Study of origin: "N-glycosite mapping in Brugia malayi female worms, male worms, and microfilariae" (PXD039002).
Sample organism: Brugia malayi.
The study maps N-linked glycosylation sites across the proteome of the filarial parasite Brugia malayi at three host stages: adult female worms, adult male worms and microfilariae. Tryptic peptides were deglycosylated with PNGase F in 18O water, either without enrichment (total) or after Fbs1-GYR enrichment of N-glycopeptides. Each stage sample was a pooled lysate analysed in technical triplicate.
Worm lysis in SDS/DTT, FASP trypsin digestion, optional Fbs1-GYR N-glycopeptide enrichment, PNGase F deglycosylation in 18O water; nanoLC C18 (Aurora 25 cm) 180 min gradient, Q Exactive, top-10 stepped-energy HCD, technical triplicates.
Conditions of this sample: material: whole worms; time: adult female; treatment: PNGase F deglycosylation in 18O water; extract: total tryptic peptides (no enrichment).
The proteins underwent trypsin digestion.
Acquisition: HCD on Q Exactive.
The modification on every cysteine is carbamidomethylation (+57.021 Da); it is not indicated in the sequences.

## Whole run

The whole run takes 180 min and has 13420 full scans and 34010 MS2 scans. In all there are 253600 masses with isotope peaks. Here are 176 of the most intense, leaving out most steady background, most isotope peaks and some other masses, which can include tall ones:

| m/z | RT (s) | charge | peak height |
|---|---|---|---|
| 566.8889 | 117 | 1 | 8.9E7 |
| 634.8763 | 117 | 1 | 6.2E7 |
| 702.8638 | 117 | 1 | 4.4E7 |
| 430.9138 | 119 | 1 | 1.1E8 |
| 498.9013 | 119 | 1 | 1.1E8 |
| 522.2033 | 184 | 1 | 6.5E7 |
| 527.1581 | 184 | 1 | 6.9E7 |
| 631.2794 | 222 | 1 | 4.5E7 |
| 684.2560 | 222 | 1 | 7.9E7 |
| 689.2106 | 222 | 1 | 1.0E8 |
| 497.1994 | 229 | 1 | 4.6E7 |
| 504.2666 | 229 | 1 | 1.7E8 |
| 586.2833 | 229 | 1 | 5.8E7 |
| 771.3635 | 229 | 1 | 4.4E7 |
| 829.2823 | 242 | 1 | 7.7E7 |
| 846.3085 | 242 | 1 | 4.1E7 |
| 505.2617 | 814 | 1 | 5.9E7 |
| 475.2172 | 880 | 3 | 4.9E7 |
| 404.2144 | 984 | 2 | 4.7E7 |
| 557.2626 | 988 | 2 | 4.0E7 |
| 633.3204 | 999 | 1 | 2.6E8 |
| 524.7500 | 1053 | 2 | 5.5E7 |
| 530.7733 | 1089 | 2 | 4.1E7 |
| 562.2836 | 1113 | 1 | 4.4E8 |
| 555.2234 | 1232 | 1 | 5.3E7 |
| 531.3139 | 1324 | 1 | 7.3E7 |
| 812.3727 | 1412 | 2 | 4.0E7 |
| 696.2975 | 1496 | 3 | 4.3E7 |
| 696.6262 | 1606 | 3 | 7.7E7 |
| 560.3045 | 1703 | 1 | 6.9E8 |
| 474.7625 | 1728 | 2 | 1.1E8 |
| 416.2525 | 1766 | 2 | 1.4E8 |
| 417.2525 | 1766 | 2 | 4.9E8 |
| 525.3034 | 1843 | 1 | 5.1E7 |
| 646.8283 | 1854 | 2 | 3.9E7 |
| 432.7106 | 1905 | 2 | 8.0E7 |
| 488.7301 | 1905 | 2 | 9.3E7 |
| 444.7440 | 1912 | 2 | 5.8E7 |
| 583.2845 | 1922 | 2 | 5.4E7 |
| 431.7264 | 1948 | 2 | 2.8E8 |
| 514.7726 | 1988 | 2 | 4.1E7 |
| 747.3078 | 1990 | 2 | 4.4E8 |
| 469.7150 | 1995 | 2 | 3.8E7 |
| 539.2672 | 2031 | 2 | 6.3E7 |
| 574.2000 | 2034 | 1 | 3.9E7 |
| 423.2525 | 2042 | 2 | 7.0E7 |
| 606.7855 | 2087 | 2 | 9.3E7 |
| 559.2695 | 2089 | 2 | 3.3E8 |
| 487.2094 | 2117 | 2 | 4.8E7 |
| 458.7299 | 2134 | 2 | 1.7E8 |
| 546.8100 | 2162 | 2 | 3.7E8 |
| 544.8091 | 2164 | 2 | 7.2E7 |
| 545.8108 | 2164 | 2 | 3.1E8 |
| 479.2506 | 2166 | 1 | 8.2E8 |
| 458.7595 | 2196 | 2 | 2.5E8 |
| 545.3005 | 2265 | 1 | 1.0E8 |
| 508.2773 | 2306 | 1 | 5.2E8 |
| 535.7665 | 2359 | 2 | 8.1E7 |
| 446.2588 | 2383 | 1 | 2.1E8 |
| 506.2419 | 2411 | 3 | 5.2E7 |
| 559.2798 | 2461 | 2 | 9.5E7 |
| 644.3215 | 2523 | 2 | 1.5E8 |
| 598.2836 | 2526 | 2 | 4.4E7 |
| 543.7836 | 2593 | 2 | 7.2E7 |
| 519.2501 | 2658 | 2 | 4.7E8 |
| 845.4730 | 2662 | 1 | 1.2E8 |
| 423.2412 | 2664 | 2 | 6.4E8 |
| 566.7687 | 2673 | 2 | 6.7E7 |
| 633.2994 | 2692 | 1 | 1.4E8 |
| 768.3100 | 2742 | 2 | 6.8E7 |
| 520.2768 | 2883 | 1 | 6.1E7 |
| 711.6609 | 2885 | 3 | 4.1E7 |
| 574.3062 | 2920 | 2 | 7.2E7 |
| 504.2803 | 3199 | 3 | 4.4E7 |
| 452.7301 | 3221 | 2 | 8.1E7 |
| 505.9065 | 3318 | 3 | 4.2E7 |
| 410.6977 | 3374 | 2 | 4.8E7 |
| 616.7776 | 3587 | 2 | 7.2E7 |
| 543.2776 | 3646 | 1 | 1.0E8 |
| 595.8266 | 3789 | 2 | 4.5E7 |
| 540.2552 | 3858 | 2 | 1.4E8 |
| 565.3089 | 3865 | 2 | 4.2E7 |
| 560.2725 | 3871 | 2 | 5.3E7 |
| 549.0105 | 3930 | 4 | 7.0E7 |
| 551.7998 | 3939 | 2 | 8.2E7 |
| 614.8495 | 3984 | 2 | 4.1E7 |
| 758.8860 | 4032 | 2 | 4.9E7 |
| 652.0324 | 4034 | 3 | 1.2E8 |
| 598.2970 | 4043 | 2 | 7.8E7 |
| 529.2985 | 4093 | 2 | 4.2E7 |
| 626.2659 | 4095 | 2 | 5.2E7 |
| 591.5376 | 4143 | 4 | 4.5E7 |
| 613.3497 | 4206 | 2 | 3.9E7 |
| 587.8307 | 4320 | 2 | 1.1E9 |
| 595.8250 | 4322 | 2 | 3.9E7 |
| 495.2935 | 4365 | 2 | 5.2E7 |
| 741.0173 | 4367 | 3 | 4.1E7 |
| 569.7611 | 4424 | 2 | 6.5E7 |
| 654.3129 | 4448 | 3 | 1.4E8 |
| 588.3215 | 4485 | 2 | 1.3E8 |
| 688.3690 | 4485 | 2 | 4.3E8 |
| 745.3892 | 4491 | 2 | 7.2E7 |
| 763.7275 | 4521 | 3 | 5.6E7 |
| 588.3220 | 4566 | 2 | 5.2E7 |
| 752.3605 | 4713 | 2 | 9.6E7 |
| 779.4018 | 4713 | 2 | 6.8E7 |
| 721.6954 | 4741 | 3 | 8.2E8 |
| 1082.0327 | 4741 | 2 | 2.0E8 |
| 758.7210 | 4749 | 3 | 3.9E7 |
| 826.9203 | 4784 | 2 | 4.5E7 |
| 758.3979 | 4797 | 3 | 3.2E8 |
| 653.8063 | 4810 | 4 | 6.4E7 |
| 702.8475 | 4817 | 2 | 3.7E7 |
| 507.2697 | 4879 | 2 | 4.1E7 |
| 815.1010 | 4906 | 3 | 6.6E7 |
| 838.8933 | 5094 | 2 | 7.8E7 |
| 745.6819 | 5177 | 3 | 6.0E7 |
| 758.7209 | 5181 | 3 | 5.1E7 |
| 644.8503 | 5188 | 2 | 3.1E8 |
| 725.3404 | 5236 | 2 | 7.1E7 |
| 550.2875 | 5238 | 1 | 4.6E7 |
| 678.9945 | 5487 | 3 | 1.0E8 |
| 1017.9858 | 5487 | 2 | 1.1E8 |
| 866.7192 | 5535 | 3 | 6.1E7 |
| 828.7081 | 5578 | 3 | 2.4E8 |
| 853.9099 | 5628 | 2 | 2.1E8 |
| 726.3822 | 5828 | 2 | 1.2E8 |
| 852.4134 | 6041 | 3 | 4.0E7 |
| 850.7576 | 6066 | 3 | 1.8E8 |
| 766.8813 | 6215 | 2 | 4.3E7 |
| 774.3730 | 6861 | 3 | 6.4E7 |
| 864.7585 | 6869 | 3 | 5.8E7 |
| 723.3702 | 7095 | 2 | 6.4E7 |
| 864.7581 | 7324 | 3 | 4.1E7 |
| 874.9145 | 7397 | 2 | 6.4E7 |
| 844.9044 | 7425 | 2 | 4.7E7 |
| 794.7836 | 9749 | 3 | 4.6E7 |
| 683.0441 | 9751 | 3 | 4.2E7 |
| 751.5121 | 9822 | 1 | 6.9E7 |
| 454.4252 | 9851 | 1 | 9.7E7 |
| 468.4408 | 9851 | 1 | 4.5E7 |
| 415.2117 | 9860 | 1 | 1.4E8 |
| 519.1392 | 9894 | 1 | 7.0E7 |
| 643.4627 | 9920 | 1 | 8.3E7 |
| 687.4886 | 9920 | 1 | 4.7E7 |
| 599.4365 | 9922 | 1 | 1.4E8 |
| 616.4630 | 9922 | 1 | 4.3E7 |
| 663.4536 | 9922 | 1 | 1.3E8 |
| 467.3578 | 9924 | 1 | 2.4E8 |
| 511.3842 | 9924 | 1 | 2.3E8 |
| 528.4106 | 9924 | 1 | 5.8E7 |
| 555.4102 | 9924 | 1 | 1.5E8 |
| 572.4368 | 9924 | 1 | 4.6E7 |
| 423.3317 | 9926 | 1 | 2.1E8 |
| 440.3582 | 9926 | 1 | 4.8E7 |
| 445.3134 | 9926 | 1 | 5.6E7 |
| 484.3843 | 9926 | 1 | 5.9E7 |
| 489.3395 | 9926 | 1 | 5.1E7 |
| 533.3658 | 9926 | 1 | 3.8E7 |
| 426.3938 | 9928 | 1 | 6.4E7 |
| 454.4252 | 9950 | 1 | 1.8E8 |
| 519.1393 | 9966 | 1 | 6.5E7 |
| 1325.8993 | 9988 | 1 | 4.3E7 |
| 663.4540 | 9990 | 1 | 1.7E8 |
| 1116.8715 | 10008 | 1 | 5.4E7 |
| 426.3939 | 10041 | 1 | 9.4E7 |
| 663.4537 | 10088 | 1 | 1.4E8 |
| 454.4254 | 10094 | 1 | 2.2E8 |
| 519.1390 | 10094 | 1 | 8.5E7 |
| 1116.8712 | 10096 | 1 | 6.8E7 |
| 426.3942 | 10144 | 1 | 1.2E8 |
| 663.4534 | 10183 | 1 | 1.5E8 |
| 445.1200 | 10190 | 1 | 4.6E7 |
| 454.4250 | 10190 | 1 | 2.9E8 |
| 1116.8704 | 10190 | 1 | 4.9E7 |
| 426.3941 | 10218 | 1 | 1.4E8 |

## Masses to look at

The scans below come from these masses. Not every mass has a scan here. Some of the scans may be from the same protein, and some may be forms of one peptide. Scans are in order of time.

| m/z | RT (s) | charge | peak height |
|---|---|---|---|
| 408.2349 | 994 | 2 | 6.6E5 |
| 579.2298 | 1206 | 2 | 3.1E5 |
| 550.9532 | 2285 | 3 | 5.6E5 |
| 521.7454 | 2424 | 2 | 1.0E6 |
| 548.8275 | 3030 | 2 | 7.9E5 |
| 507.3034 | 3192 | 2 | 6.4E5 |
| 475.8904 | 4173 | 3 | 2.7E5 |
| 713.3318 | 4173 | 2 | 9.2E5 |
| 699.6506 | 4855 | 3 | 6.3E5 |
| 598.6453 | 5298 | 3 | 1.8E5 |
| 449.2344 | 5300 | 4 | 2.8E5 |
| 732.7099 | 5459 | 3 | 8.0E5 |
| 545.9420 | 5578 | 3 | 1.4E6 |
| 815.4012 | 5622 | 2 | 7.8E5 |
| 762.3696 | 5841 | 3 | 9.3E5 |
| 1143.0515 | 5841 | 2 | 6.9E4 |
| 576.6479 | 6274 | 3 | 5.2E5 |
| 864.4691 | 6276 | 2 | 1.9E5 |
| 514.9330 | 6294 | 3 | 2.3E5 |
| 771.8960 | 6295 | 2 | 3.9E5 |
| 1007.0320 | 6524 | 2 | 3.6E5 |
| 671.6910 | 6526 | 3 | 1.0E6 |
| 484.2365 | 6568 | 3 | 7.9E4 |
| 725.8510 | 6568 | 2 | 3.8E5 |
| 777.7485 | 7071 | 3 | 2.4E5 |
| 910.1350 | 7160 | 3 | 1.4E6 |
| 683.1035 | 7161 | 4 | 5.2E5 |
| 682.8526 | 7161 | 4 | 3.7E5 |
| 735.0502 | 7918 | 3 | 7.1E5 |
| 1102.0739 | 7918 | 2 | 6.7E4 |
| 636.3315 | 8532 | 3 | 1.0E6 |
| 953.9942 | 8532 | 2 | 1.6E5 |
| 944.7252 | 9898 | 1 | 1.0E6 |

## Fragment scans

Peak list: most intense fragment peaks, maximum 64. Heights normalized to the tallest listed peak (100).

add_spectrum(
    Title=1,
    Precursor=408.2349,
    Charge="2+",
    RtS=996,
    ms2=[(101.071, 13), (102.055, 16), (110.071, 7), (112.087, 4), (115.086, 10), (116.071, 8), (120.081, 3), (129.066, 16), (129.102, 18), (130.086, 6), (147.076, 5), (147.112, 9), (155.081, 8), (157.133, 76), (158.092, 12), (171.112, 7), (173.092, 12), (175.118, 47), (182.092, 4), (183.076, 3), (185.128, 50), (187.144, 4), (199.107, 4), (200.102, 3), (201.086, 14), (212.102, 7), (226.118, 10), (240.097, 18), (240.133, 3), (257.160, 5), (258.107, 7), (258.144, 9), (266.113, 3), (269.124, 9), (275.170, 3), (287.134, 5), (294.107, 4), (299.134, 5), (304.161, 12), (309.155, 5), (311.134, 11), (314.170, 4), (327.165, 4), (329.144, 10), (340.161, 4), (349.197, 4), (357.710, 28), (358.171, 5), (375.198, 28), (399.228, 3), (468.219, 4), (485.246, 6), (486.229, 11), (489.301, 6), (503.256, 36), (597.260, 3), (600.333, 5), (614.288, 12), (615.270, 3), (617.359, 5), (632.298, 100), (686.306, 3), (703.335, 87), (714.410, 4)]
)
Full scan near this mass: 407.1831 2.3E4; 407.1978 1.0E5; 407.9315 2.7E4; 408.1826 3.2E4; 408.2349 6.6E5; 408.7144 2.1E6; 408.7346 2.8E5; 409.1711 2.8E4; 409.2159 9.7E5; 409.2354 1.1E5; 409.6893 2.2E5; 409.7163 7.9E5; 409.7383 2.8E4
Top candidate: TPQTIQK
Confidence in the match: very likely, 90%
Not ruled out: none
Marked peaks:
y_6^2	357.710
y_1-18	129.102
immonium Q	101.071
y_2-17	258.144
y_1	147.112
a_2	171.112
y_1-17	130.086
y_4	489.301
y_5	617.359
y_5-17	600.333
y_2-18	257.160
b_3-18	309.155
b_3	327.165
y_6-17^2	349.197
b_2	199.107
y_6	714.410
y_2	275.170
prec-18^2	399.228
Another precursor seems to contribute: LAEQAER (2+, m/z 408.71): y_1 175.118, b_2 185.128, y_2 304.161, b_3 314.170, y_3 375.198, y_4 503.256, y_5 632.298, y_6 703.335

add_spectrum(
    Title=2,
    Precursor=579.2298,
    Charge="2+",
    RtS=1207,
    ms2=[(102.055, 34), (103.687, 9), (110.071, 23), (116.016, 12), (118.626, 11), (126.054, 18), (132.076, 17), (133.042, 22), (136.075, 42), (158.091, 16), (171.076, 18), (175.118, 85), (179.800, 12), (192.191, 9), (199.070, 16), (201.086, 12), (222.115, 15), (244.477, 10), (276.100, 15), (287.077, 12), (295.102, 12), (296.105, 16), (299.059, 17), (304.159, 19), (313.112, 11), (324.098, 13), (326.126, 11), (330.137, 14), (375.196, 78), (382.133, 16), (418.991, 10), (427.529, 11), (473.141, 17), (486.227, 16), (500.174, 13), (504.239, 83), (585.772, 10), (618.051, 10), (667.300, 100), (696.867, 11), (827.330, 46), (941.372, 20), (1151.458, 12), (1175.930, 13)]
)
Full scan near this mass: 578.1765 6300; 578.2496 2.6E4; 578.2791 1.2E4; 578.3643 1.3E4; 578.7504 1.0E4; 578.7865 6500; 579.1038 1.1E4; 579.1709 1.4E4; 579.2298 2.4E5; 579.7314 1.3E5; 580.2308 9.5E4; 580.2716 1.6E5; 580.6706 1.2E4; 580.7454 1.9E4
Top candidate: ESNCYEAER
Confidence in the match: near certain, 99%
Not ruled out: none
Marked peaks:
y_5	667.300
y_1	175.118
y_4	504.239
y_3	375.196
y_6	827.330
immonium Y	136.075
a_1	102.055
immonium C(cam)	133.042
y_7	941.372
y_2	304.159
b_4-18	473.141
y_1-17	158.091
int CY-28	296.105
b_2-18	199.070
y_4-18	486.227
int CY	324.098
int EA	201.086
b_3-18	313.112

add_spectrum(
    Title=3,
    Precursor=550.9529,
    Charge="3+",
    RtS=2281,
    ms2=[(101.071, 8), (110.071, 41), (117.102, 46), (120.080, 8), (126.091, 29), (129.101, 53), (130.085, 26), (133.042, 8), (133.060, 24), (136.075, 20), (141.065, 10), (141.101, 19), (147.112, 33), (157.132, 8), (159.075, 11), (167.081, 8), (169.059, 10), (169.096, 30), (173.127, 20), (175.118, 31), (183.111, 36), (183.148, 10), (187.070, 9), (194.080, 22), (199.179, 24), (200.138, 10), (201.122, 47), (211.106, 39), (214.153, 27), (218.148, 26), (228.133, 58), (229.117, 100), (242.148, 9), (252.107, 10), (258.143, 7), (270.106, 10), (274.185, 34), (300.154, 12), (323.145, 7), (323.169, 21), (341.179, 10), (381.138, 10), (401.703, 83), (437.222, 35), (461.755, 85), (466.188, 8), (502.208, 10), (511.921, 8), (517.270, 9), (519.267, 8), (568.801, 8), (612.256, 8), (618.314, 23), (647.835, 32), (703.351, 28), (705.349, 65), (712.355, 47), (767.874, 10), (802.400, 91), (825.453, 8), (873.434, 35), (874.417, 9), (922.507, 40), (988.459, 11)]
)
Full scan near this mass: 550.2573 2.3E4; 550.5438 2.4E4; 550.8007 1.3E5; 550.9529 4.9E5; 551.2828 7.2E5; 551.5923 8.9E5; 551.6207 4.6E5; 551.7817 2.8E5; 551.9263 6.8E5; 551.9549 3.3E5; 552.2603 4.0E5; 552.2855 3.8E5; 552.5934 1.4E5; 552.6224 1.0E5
Top candidate: VQEGTVDPATHNALAK
Confidence in the match: near certain, 99%
Not ruled out: none
Marked peaks:
y_9^2	461.755
b_2	228.133
y_1-18	129.101
y_14^2	712.355
y_2-17	201.122
immonium H	110.071
y_9	922.507
b_2-17	211.106
y_1	147.112
y_13^2	647.835
y_14-18^2	703.351
y_2	218.148
y_1-17	130.085
a_2	200.138
y_15-17^2	767.874
y_10^2	519.267
y_8	825.453
y_11^2	568.801
immonium Q	101.071
int HNA	323.145
int GTV	258.143

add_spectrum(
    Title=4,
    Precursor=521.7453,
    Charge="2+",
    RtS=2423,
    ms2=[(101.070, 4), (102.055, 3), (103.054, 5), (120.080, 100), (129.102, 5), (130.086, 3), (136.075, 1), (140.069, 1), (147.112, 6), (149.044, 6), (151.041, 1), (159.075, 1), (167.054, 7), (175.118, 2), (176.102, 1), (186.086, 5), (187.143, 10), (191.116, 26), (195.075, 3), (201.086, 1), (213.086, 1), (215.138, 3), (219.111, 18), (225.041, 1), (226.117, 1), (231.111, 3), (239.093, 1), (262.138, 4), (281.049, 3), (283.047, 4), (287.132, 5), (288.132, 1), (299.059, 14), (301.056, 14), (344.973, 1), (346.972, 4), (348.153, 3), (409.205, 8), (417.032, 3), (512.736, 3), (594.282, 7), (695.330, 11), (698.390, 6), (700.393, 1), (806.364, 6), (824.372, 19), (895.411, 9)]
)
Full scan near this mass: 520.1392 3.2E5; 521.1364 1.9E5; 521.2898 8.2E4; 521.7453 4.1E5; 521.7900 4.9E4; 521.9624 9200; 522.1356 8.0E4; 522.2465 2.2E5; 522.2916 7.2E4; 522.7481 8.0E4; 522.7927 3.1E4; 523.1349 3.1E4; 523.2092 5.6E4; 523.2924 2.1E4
Top candidate: FAETGQFDK
Confidence in the match: near certain, 99%
Not ruled out: none
Marked peaks:
immonium F	120.080
a_2	191.116
y_7	824.372
b_2	219.111
y_6	695.330
y_8	895.411
y_3	409.205
y_5	594.282
y_7-18	806.364
y_1	147.112
y_1-18	129.102
int GQ	186.086
int TGQ	287.132
y_2	262.138
immonium Q	101.070
prec-18^2	512.736
immonium E	102.055
y_1-17	130.086
b_3	348.153
int AE	201.086
int TG	159.075

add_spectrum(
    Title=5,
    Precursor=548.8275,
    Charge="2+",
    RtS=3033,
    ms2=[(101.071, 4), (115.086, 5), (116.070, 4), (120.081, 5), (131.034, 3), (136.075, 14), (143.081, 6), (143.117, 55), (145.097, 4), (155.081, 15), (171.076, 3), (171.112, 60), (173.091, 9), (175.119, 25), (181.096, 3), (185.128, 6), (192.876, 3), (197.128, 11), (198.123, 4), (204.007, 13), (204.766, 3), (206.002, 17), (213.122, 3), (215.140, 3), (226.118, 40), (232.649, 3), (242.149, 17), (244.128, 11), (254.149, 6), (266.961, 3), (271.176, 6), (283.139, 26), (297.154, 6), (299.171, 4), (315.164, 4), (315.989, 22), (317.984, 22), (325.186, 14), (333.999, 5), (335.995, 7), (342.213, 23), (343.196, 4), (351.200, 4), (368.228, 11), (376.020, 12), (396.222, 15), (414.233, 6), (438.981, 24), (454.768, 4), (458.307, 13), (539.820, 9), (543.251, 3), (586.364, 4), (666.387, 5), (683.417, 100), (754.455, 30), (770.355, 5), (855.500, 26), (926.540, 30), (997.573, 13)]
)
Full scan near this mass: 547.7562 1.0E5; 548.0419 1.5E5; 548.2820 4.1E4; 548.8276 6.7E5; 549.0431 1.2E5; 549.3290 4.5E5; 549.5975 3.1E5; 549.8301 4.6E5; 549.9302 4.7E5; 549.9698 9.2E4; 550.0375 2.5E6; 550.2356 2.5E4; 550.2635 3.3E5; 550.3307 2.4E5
Top candidate: VAATAPQGILR
Confidence in the match: near certain, 99%
Not ruled out: none
Marked peaks:
y_6	683.417
b_2	171.112
a_2	143.117
int PQ	226.118
y_9	926.540
y_7	754.455
y_8	855.500
int PQG	283.139
y_1	175.119
y_6^2	342.213
b_3	242.149
int AT-18	155.081
b_5-18	396.222
b_4-18	325.186
y_4	458.307
y_10	997.573
int AAT	244.128
prec-18^2	539.820
int AT	173.091
y_2-17	271.176
int APQ	297.154
int AA	143.081
b_5	414.233
y_6-17	666.387
int AA-28	115.086
b_4	343.196
y_9-18^2	454.768
int AATA	315.164
int QGI	299.171
immonium Q	101.071
int PQ-28	198.123
y_5	586.364
int AT-28	145.097

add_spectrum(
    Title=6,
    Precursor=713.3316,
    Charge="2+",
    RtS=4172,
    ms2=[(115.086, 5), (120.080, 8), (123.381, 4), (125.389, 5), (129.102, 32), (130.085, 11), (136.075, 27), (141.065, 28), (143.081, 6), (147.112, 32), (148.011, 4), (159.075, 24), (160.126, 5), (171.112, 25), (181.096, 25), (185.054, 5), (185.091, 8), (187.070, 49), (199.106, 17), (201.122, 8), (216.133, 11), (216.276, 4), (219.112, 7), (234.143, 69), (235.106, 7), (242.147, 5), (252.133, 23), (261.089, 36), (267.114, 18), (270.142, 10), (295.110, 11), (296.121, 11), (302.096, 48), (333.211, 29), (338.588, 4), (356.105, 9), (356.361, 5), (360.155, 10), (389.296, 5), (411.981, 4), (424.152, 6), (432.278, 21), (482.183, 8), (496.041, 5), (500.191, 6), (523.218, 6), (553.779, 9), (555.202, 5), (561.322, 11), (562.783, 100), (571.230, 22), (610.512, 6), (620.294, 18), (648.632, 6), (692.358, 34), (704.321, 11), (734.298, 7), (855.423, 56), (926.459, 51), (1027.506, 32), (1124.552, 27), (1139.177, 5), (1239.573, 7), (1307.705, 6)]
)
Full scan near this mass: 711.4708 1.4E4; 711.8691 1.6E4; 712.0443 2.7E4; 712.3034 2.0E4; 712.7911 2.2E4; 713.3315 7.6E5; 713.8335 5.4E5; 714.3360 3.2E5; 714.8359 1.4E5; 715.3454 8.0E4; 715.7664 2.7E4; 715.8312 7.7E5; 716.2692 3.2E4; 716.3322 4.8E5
Top candidate: ADDPTAYMEVVSK
Confidence in the match: near certain, 99%
Not ruled out: none
Marked peaks:
y_10^2	562.783
y_2	234.143
y_7	855.423
y_8	926.459
b_2	187.070
b_3	302.096
int ME	261.089
y_6	692.358
y_1-18	129.102
y_1	147.112
y_9	1027.506
y_3	333.211
y_10	1124.552
immonium Y	136.075
int PT-28	171.112
int PT-18	181.096
a_2	159.075
int PTA-18	252.133
b_6	571.230
y_4	432.278
y_11^2	620.294
int YM-28	267.114
int PT	199.106
y_1-17	130.085
y_2-18	216.133
prec-18^2	704.321
int YM	295.110
y_5	561.322
int PTA	270.142
int MEV	360.155
y_10-18^2	553.779
b_5-18	482.183
int AY	235.106
b_7	734.298
y_11	1239.573
int YME	424.152
int YMEV	523.218
b_5	500.191

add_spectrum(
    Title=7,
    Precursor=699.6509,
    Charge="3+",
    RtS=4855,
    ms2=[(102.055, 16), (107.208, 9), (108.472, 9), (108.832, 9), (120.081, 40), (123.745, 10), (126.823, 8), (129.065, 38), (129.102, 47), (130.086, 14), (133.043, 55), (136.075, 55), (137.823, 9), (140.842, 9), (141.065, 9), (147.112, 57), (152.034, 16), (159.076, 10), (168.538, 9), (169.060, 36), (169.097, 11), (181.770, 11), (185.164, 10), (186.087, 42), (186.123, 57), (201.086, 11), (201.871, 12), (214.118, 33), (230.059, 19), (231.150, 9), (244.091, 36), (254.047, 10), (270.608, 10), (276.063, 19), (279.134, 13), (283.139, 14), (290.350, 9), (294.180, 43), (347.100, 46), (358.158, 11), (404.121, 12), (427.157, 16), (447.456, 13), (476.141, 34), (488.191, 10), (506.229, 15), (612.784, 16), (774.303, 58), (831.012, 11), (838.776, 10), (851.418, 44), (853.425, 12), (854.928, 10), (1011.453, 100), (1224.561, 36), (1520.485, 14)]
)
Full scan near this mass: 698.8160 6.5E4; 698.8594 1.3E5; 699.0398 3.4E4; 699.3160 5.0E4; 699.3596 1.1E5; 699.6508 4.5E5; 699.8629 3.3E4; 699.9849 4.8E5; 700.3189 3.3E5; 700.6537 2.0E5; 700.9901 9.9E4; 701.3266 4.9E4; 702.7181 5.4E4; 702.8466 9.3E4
Top candidate: GQCDAELVNVCNENSLFK
Confidence in the match: very likely, 90%
Not ruled out: none
Marked peaks:
y_8	1011.453
b_7	774.303
y_1	147.112
immonium C(cam)	133.043
y_1-18	129.102
int CDA	347.100
y_7	851.418
y_2	294.180
b_2	186.087
immonium F	120.081
y_10	1224.561
b_2-17	169.060
int CDAE	476.141
immonium E	102.055
y_10^2	612.784
y_8^2	506.229
y_1-17	130.086
int QCD	404.121
int NVCN	488.191

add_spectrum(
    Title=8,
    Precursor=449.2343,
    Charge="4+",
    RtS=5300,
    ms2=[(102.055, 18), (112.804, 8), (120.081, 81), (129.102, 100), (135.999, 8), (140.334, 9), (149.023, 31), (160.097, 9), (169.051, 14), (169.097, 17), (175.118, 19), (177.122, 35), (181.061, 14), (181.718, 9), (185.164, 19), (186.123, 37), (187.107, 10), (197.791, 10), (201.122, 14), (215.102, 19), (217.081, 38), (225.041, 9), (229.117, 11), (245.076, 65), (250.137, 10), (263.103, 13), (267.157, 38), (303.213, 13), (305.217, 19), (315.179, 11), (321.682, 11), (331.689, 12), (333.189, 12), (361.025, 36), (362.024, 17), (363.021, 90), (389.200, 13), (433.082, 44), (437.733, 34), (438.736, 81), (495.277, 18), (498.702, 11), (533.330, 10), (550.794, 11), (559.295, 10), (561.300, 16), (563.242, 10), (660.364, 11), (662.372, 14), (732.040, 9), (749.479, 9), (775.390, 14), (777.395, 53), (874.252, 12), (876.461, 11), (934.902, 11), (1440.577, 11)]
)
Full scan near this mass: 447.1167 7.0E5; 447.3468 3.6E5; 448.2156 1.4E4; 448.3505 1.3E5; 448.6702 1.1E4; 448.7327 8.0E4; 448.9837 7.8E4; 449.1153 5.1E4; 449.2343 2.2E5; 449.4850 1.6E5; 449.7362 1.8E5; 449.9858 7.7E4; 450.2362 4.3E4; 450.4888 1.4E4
Top candidate: GKFDIDELVDEVEKR picked at isotope +2
Confidence in the match: near certain, 99%
Not ruled out: none
Marked peaks:
immonium F	120.081
b_2	186.123
y_7^2	437.733
y_1	175.118
immonium E	102.055
b_2-17	169.097
b_5	561.300
y_6	775.390
y_2	303.213
b_3	333.189
y_5-18^2	321.682
b_3-18	315.179
y_5	660.364

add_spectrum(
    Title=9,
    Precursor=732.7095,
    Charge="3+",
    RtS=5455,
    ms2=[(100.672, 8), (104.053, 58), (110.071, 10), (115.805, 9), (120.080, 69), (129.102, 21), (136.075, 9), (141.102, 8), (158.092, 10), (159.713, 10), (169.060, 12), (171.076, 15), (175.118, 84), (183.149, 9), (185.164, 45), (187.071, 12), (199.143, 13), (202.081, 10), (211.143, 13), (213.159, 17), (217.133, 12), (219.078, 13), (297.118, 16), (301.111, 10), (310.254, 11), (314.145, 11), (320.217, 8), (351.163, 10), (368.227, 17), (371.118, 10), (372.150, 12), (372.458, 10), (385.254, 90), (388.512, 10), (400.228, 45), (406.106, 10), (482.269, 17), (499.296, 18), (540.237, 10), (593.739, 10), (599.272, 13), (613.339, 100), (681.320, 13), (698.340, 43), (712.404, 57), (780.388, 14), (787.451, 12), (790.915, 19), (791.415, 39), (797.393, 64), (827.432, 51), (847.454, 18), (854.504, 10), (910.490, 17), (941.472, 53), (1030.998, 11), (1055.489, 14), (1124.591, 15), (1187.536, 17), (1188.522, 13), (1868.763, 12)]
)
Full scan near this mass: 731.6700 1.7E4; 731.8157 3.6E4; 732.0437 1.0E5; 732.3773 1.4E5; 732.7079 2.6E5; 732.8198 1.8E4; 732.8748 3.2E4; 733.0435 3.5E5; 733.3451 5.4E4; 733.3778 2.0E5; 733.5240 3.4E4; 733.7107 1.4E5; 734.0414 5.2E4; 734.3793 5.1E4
Top candidate: VGENAQVVIVDMNDVNNPLR
Confidence in the match: near certain, 99%
Not ruled out: none
Marked peaks:
y_5	613.339
y_3	385.254
y_1	175.118
immonium M	104.053
y_6	712.404
y_8	941.472
y_7	827.432
int VI-28	185.164
b_7	698.340
a_2	129.102
y_4	499.296
y_10	1187.536
int VI	213.159
y_4-17	482.269
y_3-17	368.227
b_9	910.490
b_11	1124.591
y_9-17	1055.489
b_8-17	780.388
int PL	211.143
b_6	599.272
b_7-17	681.320
int VV	199.143
int GE-18	169.060
int GE	187.071
int GENA	372.150
int NAQ	314.145
y_1-17	158.092
int GEN	301.111
int PL-28	183.149

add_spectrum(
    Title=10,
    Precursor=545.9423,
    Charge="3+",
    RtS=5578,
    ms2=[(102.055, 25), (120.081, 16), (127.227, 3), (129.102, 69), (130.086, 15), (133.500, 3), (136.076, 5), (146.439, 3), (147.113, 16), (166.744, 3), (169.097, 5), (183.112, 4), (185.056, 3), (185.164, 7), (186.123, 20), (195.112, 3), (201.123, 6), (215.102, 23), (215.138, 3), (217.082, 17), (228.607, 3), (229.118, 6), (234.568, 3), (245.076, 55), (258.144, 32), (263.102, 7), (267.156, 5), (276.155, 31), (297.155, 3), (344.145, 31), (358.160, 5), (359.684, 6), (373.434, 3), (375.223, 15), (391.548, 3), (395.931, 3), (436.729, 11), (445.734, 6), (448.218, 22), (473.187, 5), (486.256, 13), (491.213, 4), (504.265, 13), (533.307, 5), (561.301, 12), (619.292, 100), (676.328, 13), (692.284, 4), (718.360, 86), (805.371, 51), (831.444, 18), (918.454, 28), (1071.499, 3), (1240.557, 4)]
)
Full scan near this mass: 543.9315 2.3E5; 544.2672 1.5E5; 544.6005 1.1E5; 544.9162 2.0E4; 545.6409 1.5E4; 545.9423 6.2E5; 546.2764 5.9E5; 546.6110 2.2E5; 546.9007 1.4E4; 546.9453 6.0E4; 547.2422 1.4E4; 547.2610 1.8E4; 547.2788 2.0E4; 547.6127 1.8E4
Top candidate: GKFDIDELVDEVEK
Confidence in the match: near certain, 99%
Not ruled out: none
Marked peaks:
y_5	619.292
y_6	718.360
y_1-18	129.102
int DE	245.076
b_7	805.371
y_2-18	258.144
y_2	276.155
int DID	344.145
b_8	918.454
immonium E	102.055
int VD	215.102
b_4	448.218
b_2	186.123
y_7	831.444
int DE-28	217.082
immonium F	120.081
y_1	147.113
y_3	375.223
y_1-17	130.086
y_4	504.265
b_6	676.328
y_4-18	486.256
b_5	561.301
int FD	263.102
int DI-28	201.123
int DI	229.118
y_6^2	359.684
int DIDE	473.187
int IDE	358.160
b_2-17	169.097
a_5	533.307
int FDID	491.213

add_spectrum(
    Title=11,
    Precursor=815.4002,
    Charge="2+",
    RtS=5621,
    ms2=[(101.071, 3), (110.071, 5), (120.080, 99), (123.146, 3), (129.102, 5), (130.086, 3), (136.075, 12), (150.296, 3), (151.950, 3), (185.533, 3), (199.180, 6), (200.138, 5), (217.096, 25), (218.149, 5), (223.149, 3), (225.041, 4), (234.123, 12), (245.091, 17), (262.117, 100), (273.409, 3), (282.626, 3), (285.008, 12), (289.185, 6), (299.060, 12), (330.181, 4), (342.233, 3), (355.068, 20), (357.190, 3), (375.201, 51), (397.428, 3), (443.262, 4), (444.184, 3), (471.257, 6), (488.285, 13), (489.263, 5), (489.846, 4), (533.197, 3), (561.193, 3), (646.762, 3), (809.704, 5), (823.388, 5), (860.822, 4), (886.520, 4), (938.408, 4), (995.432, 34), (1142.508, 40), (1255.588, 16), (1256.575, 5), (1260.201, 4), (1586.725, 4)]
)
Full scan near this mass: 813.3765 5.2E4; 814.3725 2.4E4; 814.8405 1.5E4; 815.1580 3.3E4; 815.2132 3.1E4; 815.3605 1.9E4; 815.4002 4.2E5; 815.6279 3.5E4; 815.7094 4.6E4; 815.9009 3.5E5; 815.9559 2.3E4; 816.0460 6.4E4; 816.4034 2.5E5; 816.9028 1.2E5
Top candidate: FNLLFGN(+0.98)GNYAEAAK
Confidence in the match: near certain, 98%
Not ruled out: none
Marked peaks:
b_2	262.117
immonium F	120.080
b_3	375.201
y_11	1142.508
y_10	995.432
b_2-17	245.091
y_12	1255.588
b_4	488.285
a_2	234.123
immonium Y	136.075
y_3	289.185
b_4-17	471.257
y_2-18	200.138
y_1-18	129.102
y_5	489.263
y_8	823.388
y_2	218.149
y_9	938.408
b_3-18	357.190
y_1-17	130.086

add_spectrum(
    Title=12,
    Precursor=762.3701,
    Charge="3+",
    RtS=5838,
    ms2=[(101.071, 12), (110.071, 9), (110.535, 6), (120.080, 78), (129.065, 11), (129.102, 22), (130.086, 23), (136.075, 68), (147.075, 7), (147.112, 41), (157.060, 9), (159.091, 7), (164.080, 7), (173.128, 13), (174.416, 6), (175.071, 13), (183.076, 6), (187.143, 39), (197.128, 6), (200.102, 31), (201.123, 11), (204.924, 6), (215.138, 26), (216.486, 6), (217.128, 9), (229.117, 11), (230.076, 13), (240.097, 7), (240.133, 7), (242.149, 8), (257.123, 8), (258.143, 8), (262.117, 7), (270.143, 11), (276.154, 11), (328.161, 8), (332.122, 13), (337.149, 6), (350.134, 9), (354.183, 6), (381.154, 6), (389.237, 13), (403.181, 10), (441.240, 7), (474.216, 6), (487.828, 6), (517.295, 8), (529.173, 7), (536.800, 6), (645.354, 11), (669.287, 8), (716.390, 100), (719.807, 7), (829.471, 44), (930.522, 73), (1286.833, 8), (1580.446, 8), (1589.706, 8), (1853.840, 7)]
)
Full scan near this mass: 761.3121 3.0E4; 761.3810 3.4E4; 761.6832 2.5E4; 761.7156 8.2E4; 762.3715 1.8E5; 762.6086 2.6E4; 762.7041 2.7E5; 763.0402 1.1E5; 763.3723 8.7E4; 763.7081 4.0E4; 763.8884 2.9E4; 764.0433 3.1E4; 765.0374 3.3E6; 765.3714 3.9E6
Top candidate: SSIDAYDNFDNITLAQQLEK
Confidence in the match: near certain, 99%
Not ruled out: none
Marked peaks:
y_6	716.390
immonium F	120.080
y_8	930.522
immonium Y	136.075
y_7	829.471
y_1	147.112
int IT-28	187.143
int AQ	200.102
int IT	215.138
y_1-17	130.086
y_1-18	129.102
int DN	230.076
y_3	389.237
int SI-28	173.128
b_2	175.071
immonium Q	101.071
b_3-18	270.143
int ID	229.117
y_5	645.354
y_2	276.154
int SI	201.123
b_4	403.181
b_2-18	157.060
int DAY	350.134
int AQQ	328.161
int QQ	257.123
y_4	517.295
int QL	242.149
y_2-18	258.143
int LAQQ	441.240
int NF	262.117
a_2	147.075
int IT-18	197.128
b_5	474.216

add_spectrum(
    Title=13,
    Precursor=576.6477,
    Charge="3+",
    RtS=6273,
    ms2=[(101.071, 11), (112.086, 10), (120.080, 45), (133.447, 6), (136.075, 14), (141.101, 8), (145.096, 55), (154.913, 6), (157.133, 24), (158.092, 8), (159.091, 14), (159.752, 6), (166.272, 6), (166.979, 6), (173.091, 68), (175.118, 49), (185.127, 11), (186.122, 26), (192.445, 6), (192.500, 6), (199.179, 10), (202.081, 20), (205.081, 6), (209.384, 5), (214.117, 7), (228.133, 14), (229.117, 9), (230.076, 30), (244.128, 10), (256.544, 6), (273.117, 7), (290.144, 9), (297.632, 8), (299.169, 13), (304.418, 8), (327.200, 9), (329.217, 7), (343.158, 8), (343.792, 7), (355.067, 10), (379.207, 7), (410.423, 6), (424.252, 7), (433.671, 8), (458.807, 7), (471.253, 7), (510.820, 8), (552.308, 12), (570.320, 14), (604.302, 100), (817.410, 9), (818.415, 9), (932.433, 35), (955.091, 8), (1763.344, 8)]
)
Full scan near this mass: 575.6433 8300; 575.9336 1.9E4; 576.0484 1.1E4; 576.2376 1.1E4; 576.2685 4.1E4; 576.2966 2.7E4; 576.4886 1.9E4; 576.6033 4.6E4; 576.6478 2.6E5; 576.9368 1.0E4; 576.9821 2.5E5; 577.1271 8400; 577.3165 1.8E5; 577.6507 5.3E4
Top candidate: TAAINVLIDNVSNLDR
Confidence in the match: near certain, 99%
Not ruled out: none
Marked peaks:
y_5	604.302
b_2	173.091
a_2	145.096
y_1	175.118
y_8	932.433
int DN	230.076
int NV-28	186.122
int AI-28	157.133
int SN	202.081
int IN	228.133
b_6	570.320
int AIN	299.169
b_6-18	552.308
int AI	185.127
immonium R-17	112.086
b_3	244.128
int INV	327.200
y_7 M+1	818.415
int ID	229.117
y_2	290.144
y_7	817.410
y_1-17	158.092
int IDN	343.158
int NV	214.117
y_2-17	273.117
b_5	471.253

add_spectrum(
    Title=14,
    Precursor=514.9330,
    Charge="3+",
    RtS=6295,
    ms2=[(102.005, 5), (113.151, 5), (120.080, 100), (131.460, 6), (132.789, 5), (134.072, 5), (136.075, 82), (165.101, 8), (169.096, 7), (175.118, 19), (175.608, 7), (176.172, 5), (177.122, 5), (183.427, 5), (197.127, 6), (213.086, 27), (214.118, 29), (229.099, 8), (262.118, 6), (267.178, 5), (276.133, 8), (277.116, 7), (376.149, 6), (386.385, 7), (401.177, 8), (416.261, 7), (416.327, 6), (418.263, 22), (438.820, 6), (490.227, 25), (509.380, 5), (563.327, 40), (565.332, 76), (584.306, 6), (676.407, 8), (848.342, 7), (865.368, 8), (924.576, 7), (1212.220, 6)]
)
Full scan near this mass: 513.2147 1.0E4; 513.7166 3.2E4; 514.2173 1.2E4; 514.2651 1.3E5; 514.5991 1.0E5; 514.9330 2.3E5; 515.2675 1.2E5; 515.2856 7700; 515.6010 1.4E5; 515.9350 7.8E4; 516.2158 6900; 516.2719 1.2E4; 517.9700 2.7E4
Top candidate: VNFEPDYLFQLR picked at isotope +2
Confidence in the match: near certain, 99%
Not ruled out: none
Marked peaks:
immonium F	120.080
immonium Y	136.075
y_4	563.327
b_2	214.118
int PD	213.086
b_4	490.227
y_1	175.118
y_5	676.407
int FQ	276.133
b_7	865.368
y_3	416.261
int FE	277.116
b_7-17	848.342
int NF	262.118
int PDY	376.149

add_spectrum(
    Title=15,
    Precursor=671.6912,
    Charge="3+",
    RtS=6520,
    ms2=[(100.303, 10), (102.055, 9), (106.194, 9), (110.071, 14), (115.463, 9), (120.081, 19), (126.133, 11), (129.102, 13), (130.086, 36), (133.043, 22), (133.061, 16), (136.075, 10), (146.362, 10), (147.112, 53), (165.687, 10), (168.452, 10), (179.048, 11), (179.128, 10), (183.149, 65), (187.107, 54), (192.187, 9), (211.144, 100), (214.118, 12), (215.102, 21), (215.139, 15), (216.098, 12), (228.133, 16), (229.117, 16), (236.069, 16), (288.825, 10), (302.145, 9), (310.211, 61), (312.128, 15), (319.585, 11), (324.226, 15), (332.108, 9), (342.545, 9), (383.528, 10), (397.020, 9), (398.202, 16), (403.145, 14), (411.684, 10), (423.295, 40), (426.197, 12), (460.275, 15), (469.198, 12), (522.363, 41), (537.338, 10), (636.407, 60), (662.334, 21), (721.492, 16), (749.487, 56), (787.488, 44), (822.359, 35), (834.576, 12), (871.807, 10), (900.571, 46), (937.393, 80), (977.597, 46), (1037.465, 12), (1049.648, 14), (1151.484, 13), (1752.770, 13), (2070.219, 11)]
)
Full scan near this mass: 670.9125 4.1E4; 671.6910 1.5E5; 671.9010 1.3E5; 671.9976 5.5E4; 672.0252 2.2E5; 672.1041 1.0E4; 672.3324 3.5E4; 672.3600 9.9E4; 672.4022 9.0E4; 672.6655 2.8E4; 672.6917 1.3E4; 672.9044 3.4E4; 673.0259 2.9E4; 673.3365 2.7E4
Top candidate: LPIVVGGLLDVDCSEDAIK
Confidence in the match: near certain, 98%
Not ruled out: none
Marked peaks:
b_2	211.144
y_8	937.393
a_2	183.149
int PIV	310.211
b_7	636.407
b_8	749.487
int DV-28	187.107
y_1	147.112
b_10	977.597
b_5	522.363
b_4	423.295
y_1-17	130.086
y_7	822.359
immonium C(cam)	133.043
int DV	215.102
y_6	662.334
int GGL	228.133
a_8	721.492
int LD	229.117
b_3	324.226
int SEDA	403.145
y_1-18	129.102
y_10	1151.484
y_8^2	469.198
int VGG	214.118
y_7^2	411.684
int SED	332.108
immonium E	102.055

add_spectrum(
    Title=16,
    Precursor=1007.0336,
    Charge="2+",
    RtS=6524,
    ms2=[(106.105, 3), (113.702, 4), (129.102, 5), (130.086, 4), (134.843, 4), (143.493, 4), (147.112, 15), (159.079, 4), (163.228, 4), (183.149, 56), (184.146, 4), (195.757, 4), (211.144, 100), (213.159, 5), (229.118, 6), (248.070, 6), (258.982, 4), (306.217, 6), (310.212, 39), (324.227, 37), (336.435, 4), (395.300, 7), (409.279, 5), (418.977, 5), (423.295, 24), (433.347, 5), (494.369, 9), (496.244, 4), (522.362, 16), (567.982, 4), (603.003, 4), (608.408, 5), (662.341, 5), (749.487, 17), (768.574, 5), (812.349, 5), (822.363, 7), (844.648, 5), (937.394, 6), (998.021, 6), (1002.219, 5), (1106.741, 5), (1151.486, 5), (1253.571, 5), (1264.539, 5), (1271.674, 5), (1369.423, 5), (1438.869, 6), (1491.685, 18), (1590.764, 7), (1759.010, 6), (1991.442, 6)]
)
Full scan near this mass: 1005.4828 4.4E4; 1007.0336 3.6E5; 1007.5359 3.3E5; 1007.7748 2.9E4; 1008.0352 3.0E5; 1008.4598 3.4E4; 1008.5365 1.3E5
Same neutral mass as scan 15, in a different charge state and at about the same time. Shared peaks include that scan's b_3, b_4, b_5, b_8, y_1, y_7, y_8 and y_10.
Top candidate: LPIVVGGLLDVDCSEDAIK
Confidence in the match: near certain, 99%
Not ruled out: none
Marked peaks:
b_2	211.144
a_2	183.149
int PIV	310.212
b_3	324.227
b_4	423.295
y_14	1491.685
b_8	749.487
b_5	522.362
y_1	147.112
a_5	494.369
a_4	395.300
y_15	1590.764
y_7	822.363
y_8	937.394
prec-18^2	998.021
int CS	248.070
b_3-18	306.217
int LD	229.118
y_10	1151.486
int IV	213.159
int PIVV	409.279
y_1-18	129.102
y_1-17	130.086

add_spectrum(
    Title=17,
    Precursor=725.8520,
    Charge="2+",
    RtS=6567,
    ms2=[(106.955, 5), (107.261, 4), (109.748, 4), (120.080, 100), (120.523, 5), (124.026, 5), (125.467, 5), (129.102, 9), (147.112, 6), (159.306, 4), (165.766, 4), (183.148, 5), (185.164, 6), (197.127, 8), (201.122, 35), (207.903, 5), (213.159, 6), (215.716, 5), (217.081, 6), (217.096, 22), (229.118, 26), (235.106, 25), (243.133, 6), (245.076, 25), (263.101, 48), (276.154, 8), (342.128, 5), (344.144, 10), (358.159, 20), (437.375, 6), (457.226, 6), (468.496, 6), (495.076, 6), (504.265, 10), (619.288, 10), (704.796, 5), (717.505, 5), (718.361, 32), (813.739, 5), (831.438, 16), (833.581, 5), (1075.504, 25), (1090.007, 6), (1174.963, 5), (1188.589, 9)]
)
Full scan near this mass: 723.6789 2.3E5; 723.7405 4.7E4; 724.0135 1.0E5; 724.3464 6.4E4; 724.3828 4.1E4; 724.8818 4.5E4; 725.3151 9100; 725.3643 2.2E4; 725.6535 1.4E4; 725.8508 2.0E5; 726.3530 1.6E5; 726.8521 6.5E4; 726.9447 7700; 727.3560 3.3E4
Relative to scan 10, this peptide measures about 185.12 Da lighter. The peaks in common include scan 10's y_1, y_2, y_4, y_5, y_6 and y_7. Shifted by that mass: scan 10's b_4 to 263.101 (b_2 here).
Top candidate: FDIDELVDEVEK
Confidence in the match: near certain, 99%
Not ruled out: none
Marked peaks:
immonium F	120.080
b_2	263.101
int DI-28	201.122
y_6	718.361
int DI	229.118
a_2	235.106
y_9	1075.504
int DE	245.076
int IDE	358.159
y_7	831.438
int DID	344.144
y_4	504.265
y_5	619.288
y_1-18	129.102
y_10	1188.589
y_2	276.154
int EL	243.133
int DE-28	217.081
int LV	213.159
y_1	147.112
int DELV	457.226
int LV-28	185.164

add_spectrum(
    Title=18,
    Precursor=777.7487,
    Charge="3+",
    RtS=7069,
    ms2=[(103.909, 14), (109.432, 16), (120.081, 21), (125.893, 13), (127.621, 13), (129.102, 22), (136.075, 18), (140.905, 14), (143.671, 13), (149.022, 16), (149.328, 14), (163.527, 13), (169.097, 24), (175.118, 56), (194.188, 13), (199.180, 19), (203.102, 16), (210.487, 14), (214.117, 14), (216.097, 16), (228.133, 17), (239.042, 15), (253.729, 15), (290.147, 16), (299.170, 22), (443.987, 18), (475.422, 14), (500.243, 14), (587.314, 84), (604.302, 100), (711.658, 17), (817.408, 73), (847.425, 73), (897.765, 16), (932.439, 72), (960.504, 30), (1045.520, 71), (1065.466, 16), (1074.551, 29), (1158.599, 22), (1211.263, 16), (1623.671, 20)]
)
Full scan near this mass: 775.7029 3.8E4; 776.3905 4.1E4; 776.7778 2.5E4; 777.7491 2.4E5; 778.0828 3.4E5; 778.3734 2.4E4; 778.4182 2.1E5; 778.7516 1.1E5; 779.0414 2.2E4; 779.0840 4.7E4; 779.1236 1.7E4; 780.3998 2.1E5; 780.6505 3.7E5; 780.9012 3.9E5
Relative to scan 13, the neutral mass is about 603.30 Da heavier. The peaks in common include scan 13's y_1, y_2, y_7 and y_8. Moved by the same mass: scan 13's b_3 to 847.425 (b_8 here), b_5 to 1074.551 (b_10 here).
Top candidate: KFDVNTAAINVLIDNVSNLDR
Confidence in the match: near certain, 99%
Not ruled out: none
Marked peaks:
b_5	604.302
b_11^2	587.314
b_8	847.425
y_7	817.408
y_8	932.439
y_9	1045.520
y_1	175.118
b_9	960.504
b_10	1074.551
int AIN	299.170
y_10	1158.599
immonium F	120.081
int IN	228.133
y_2	290.147
int NT	216.097
int VN	214.117
y_4-17	500.243

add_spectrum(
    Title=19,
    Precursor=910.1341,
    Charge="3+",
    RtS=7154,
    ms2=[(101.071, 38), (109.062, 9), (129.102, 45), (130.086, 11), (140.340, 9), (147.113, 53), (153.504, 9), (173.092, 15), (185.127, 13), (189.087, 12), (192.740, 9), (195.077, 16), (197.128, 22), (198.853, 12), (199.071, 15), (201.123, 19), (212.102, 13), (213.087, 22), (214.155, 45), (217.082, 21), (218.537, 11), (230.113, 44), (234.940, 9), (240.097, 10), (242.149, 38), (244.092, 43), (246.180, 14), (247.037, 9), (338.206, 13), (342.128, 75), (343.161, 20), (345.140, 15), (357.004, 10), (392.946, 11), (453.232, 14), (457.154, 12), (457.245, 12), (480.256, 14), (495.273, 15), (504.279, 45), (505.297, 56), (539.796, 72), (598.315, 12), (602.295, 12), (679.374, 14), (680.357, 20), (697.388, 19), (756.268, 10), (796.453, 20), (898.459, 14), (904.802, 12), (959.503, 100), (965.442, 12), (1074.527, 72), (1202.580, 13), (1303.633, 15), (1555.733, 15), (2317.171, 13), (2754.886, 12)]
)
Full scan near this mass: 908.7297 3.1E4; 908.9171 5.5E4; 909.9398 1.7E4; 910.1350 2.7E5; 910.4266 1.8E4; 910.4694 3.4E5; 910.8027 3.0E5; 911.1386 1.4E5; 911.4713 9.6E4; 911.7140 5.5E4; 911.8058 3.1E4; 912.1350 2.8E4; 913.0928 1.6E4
Top candidate: QLIDQVVQTALSETQDPEDISATVK
Confidence in the match: very likely, 90%
Not ruled out: none
Marked peaks:
y_9	959.503
int DPE	342.128
y_10	1074.527
y_5	505.297
y_1	147.113
a_2	214.155
y_1-18	129.102
int QT	230.113
int DQ	244.092
a_1	101.071
b_2	242.149
int DP	213.087
int SE	217.082
int DQV	343.161
b_7	796.453
b_6-17	680.357
y_4-17^2	201.123
b_6	697.388
int SE-18	199.071
int TQD	345.140
int TA	173.092
y_12	1303.633
b_4-17	453.232
b_6-18	679.374
y_9^2	480.256
y_2	246.180
b_3-17	338.206
int QT-18	212.102
y_11	1202.580
int AL	185.127
b_5	598.315
int SE-28	189.087
int DPED	457.154
y_1-17	130.086

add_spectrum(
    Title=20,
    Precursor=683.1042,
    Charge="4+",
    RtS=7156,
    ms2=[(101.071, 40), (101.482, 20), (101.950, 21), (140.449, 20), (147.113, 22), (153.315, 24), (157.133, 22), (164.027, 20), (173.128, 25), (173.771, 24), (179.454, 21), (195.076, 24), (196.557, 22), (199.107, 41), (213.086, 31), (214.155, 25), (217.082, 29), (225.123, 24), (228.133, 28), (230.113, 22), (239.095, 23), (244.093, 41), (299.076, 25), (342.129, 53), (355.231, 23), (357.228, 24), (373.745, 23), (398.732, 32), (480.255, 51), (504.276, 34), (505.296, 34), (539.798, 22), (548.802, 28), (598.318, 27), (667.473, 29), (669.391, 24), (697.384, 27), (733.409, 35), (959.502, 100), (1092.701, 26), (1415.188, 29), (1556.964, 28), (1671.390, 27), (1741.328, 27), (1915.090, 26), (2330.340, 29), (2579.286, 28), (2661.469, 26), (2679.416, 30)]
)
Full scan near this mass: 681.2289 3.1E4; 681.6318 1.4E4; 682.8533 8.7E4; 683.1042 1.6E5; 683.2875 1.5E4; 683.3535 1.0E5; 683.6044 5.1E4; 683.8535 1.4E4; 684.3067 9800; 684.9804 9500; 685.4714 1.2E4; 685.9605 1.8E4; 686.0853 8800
Top candidate: QLIDQVVQTALSETQDPEDISATVK picked at isotope +1
Confidence in the match: very likely, 90%
Not ruled out: none
Marked peaks:
y_9	959.502
int DPE	342.129
y_9^2	480.255
a_1	101.071
y_7	733.409
y_5	505.296
b_6	697.384
b_5	598.318
a_2	214.155
a_6	669.391
b_2-17	225.123
b_3	355.231
y_1	147.113

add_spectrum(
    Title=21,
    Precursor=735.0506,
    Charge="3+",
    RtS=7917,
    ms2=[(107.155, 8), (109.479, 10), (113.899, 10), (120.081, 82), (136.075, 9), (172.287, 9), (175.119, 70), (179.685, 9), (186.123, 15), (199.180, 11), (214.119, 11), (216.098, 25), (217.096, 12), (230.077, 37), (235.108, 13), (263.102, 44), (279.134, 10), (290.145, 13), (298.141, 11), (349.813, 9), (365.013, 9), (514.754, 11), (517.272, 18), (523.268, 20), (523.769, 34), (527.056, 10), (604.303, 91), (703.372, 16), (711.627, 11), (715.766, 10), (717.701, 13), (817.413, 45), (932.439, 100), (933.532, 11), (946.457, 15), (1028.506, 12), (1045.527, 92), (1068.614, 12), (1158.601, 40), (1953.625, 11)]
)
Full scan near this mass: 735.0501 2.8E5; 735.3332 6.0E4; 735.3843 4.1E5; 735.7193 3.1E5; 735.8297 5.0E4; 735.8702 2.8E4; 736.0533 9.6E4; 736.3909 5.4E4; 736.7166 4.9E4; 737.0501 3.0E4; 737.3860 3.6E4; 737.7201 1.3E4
Against scan 18, the neutral mass is about 128.09 Da lighter. Recurring here: scan 18's y_1, y_2, y_7 and y_8. Moved by the same mass: that scan's b_10 to 946.457 (b_9 here).
Top candidate: FDVNTAAINVLIDNVSNLDR
Confidence in the match: near certain, 99%
Not ruled out: none
Marked peaks:
y_8	932.439
b_10	1045.527
y_5	604.303
immonium F	120.081
y_1	175.119
y_7	817.413
b_2	263.102
b_11	1158.601
int DN	230.077
int NT	216.098
y_9^2	523.268
y_4	517.272
y_6	703.372
b_9	946.457
int VN-28	186.123
y_2	290.145
a_2	235.108
b_10-17	1028.506
int VN	214.119
y_9-17^2	514.754

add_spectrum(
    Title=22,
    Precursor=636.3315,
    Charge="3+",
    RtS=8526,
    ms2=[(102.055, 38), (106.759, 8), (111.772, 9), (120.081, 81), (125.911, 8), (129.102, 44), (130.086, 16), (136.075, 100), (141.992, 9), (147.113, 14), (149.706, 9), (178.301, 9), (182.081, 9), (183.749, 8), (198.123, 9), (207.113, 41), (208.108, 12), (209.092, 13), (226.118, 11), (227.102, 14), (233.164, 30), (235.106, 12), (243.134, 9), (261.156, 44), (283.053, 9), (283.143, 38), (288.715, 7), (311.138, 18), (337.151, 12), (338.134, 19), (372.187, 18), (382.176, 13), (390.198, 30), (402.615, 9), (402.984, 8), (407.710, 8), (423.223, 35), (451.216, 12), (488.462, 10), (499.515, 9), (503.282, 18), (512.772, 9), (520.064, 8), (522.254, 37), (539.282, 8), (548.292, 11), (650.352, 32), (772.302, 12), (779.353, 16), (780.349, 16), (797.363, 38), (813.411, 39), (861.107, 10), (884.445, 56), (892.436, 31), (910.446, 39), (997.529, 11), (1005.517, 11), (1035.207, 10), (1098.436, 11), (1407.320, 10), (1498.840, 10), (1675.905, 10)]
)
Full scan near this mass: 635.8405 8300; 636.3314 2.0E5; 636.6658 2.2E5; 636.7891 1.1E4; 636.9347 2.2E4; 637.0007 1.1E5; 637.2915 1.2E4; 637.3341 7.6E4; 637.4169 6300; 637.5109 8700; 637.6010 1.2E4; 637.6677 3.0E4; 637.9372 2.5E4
Top candidate: QPEIAEELLAYFLENK
Confidence in the match: near certain, 99%
Not ruled out: none
Marked peaks:
immonium Y	136.075
immonium F	120.081
y_7	884.445
y_1-18	129.102
y_2	261.156
int AY-28	207.113
y_6	813.411
b_8	910.446
int YF-28	283.143
b_7	797.363
immonium E	102.055
b_5-17	522.254
y_5	650.352
b_8-18	892.436
y_3	390.198
b_3-17	338.134
y_3-18	372.187
int YF	311.138
y_4	503.282
b_7-17	780.349
y_1-17	130.086
b_7-18	779.353
y_1	147.113
int PE	227.102
b_2-17	209.092
int AYF	382.176
b_3-18	337.151
int AY	235.106
b_2-18	208.108
b_4-17	451.216
b_9-18	1005.517
y_8	997.529
b_2	226.118
a_2	198.123
int EI	243.134
b_5	539.282

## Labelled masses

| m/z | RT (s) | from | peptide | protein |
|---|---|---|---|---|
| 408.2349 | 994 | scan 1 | TPQTIQK | bma-chc-1 |
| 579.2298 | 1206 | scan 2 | ESNCYEAER | bma-chc-1 |
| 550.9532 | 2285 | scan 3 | VQEGTVDPATHNALAK | bma-chc-1 |
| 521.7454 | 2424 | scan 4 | FAETGQFDK | bma-chc-1 |
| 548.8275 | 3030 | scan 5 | VAATAPQGILR | bma-chc-1 |
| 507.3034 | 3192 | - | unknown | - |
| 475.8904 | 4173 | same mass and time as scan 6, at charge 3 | ADDPTAYMEVVSK | bma-chc-1 |
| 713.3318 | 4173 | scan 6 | ADDPTAYMEVVSK | bma-chc-1 |
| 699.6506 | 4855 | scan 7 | GQCDAELVNVCNENSLFK | bma-chc-1 |
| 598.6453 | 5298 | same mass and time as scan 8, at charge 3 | GKFDIDELVDEVEKR picked at isotope +2 | bma-chc-1 |
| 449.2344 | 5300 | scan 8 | GKFDIDELVDEVEKR picked at isotope +2 | bma-chc-1 |
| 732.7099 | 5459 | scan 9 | VGENAQVVIVDMNDVNNPLR | bma-chc-1 |
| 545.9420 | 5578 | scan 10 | GKFDIDELVDEVEK | bma-chc-1 |
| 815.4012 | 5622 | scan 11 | FNLLFGN(+0.98)GNYAEAAK | bma-chc-1 |
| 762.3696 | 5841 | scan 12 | SSIDAYDNFDNITLAQQLEK | bma-chc-1 |
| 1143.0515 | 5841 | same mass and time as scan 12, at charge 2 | SSIDAYDNFDNITLAQQLEK | bma-chc-1 |
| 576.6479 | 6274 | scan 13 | TAAINVLIDNVSNLDR | bma-chc-1 |
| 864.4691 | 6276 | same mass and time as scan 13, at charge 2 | TAAINVLIDNVSNLDR | bma-chc-1 |
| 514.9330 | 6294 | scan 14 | VNFEPDYLFQLR picked at isotope +2 | bma-chc-1 |
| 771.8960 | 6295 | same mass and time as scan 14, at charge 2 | VNFEPDYLFQLR picked at isotope +2 | bma-chc-1 |
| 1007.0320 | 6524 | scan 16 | LPIVVGGLLDVDCSEDAIK | bma-chc-1 |
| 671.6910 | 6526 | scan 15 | LPIVVGGLLDVDCSEDAIK | bma-chc-1 |
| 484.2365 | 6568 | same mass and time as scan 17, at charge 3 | FDIDELVDEVEK | bma-chc-1 |
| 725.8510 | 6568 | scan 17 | FDIDELVDEVEK | bma-chc-1 |
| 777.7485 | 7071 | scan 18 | KFDVNTAAINVLIDNVSNLDR | bma-chc-1 |
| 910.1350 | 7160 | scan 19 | QLIDQVVQTALSETQDPEDISATVK | bma-chc-1 |
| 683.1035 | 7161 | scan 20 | QLIDQVVQTALSETQDPEDISATVK picked at isotope +1 | bma-chc-1 |
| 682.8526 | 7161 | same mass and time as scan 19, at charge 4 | QLIDQVVQTALSETQDPEDISATVK | bma-chc-1 |
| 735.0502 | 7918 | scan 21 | FDVNTAAINVLIDNVSNLDR | bma-chc-1 |
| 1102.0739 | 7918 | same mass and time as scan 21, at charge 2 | FDVNTAAINVLIDNVSNLDR | bma-chc-1 |
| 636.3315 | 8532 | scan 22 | QPEIAEELLAYFLENK | bma-chc-1 |
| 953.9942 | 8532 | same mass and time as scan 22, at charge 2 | QPEIAEELLAYFLENK | bma-chc-1 |
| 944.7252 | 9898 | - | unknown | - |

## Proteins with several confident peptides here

- Scans 1, 2, 3, 4, 5, 6, 7, 8, 9, 10, 11, 12, 13, 14, 15, 16, 17, 18, 19, 20, 21 and 22: 20 peptides of Clathrin heavy chain (bma-chc-1, A0A0H5SLM6). These scans cover residues 44-63, 368-400, 492-500, 508-519, 752-760, 814-832, 840-854, 868-883, 926-943, 971-995, 1076-1096, 1133-1145, 1484-1503 and 1548-1563 of its 1694 residues.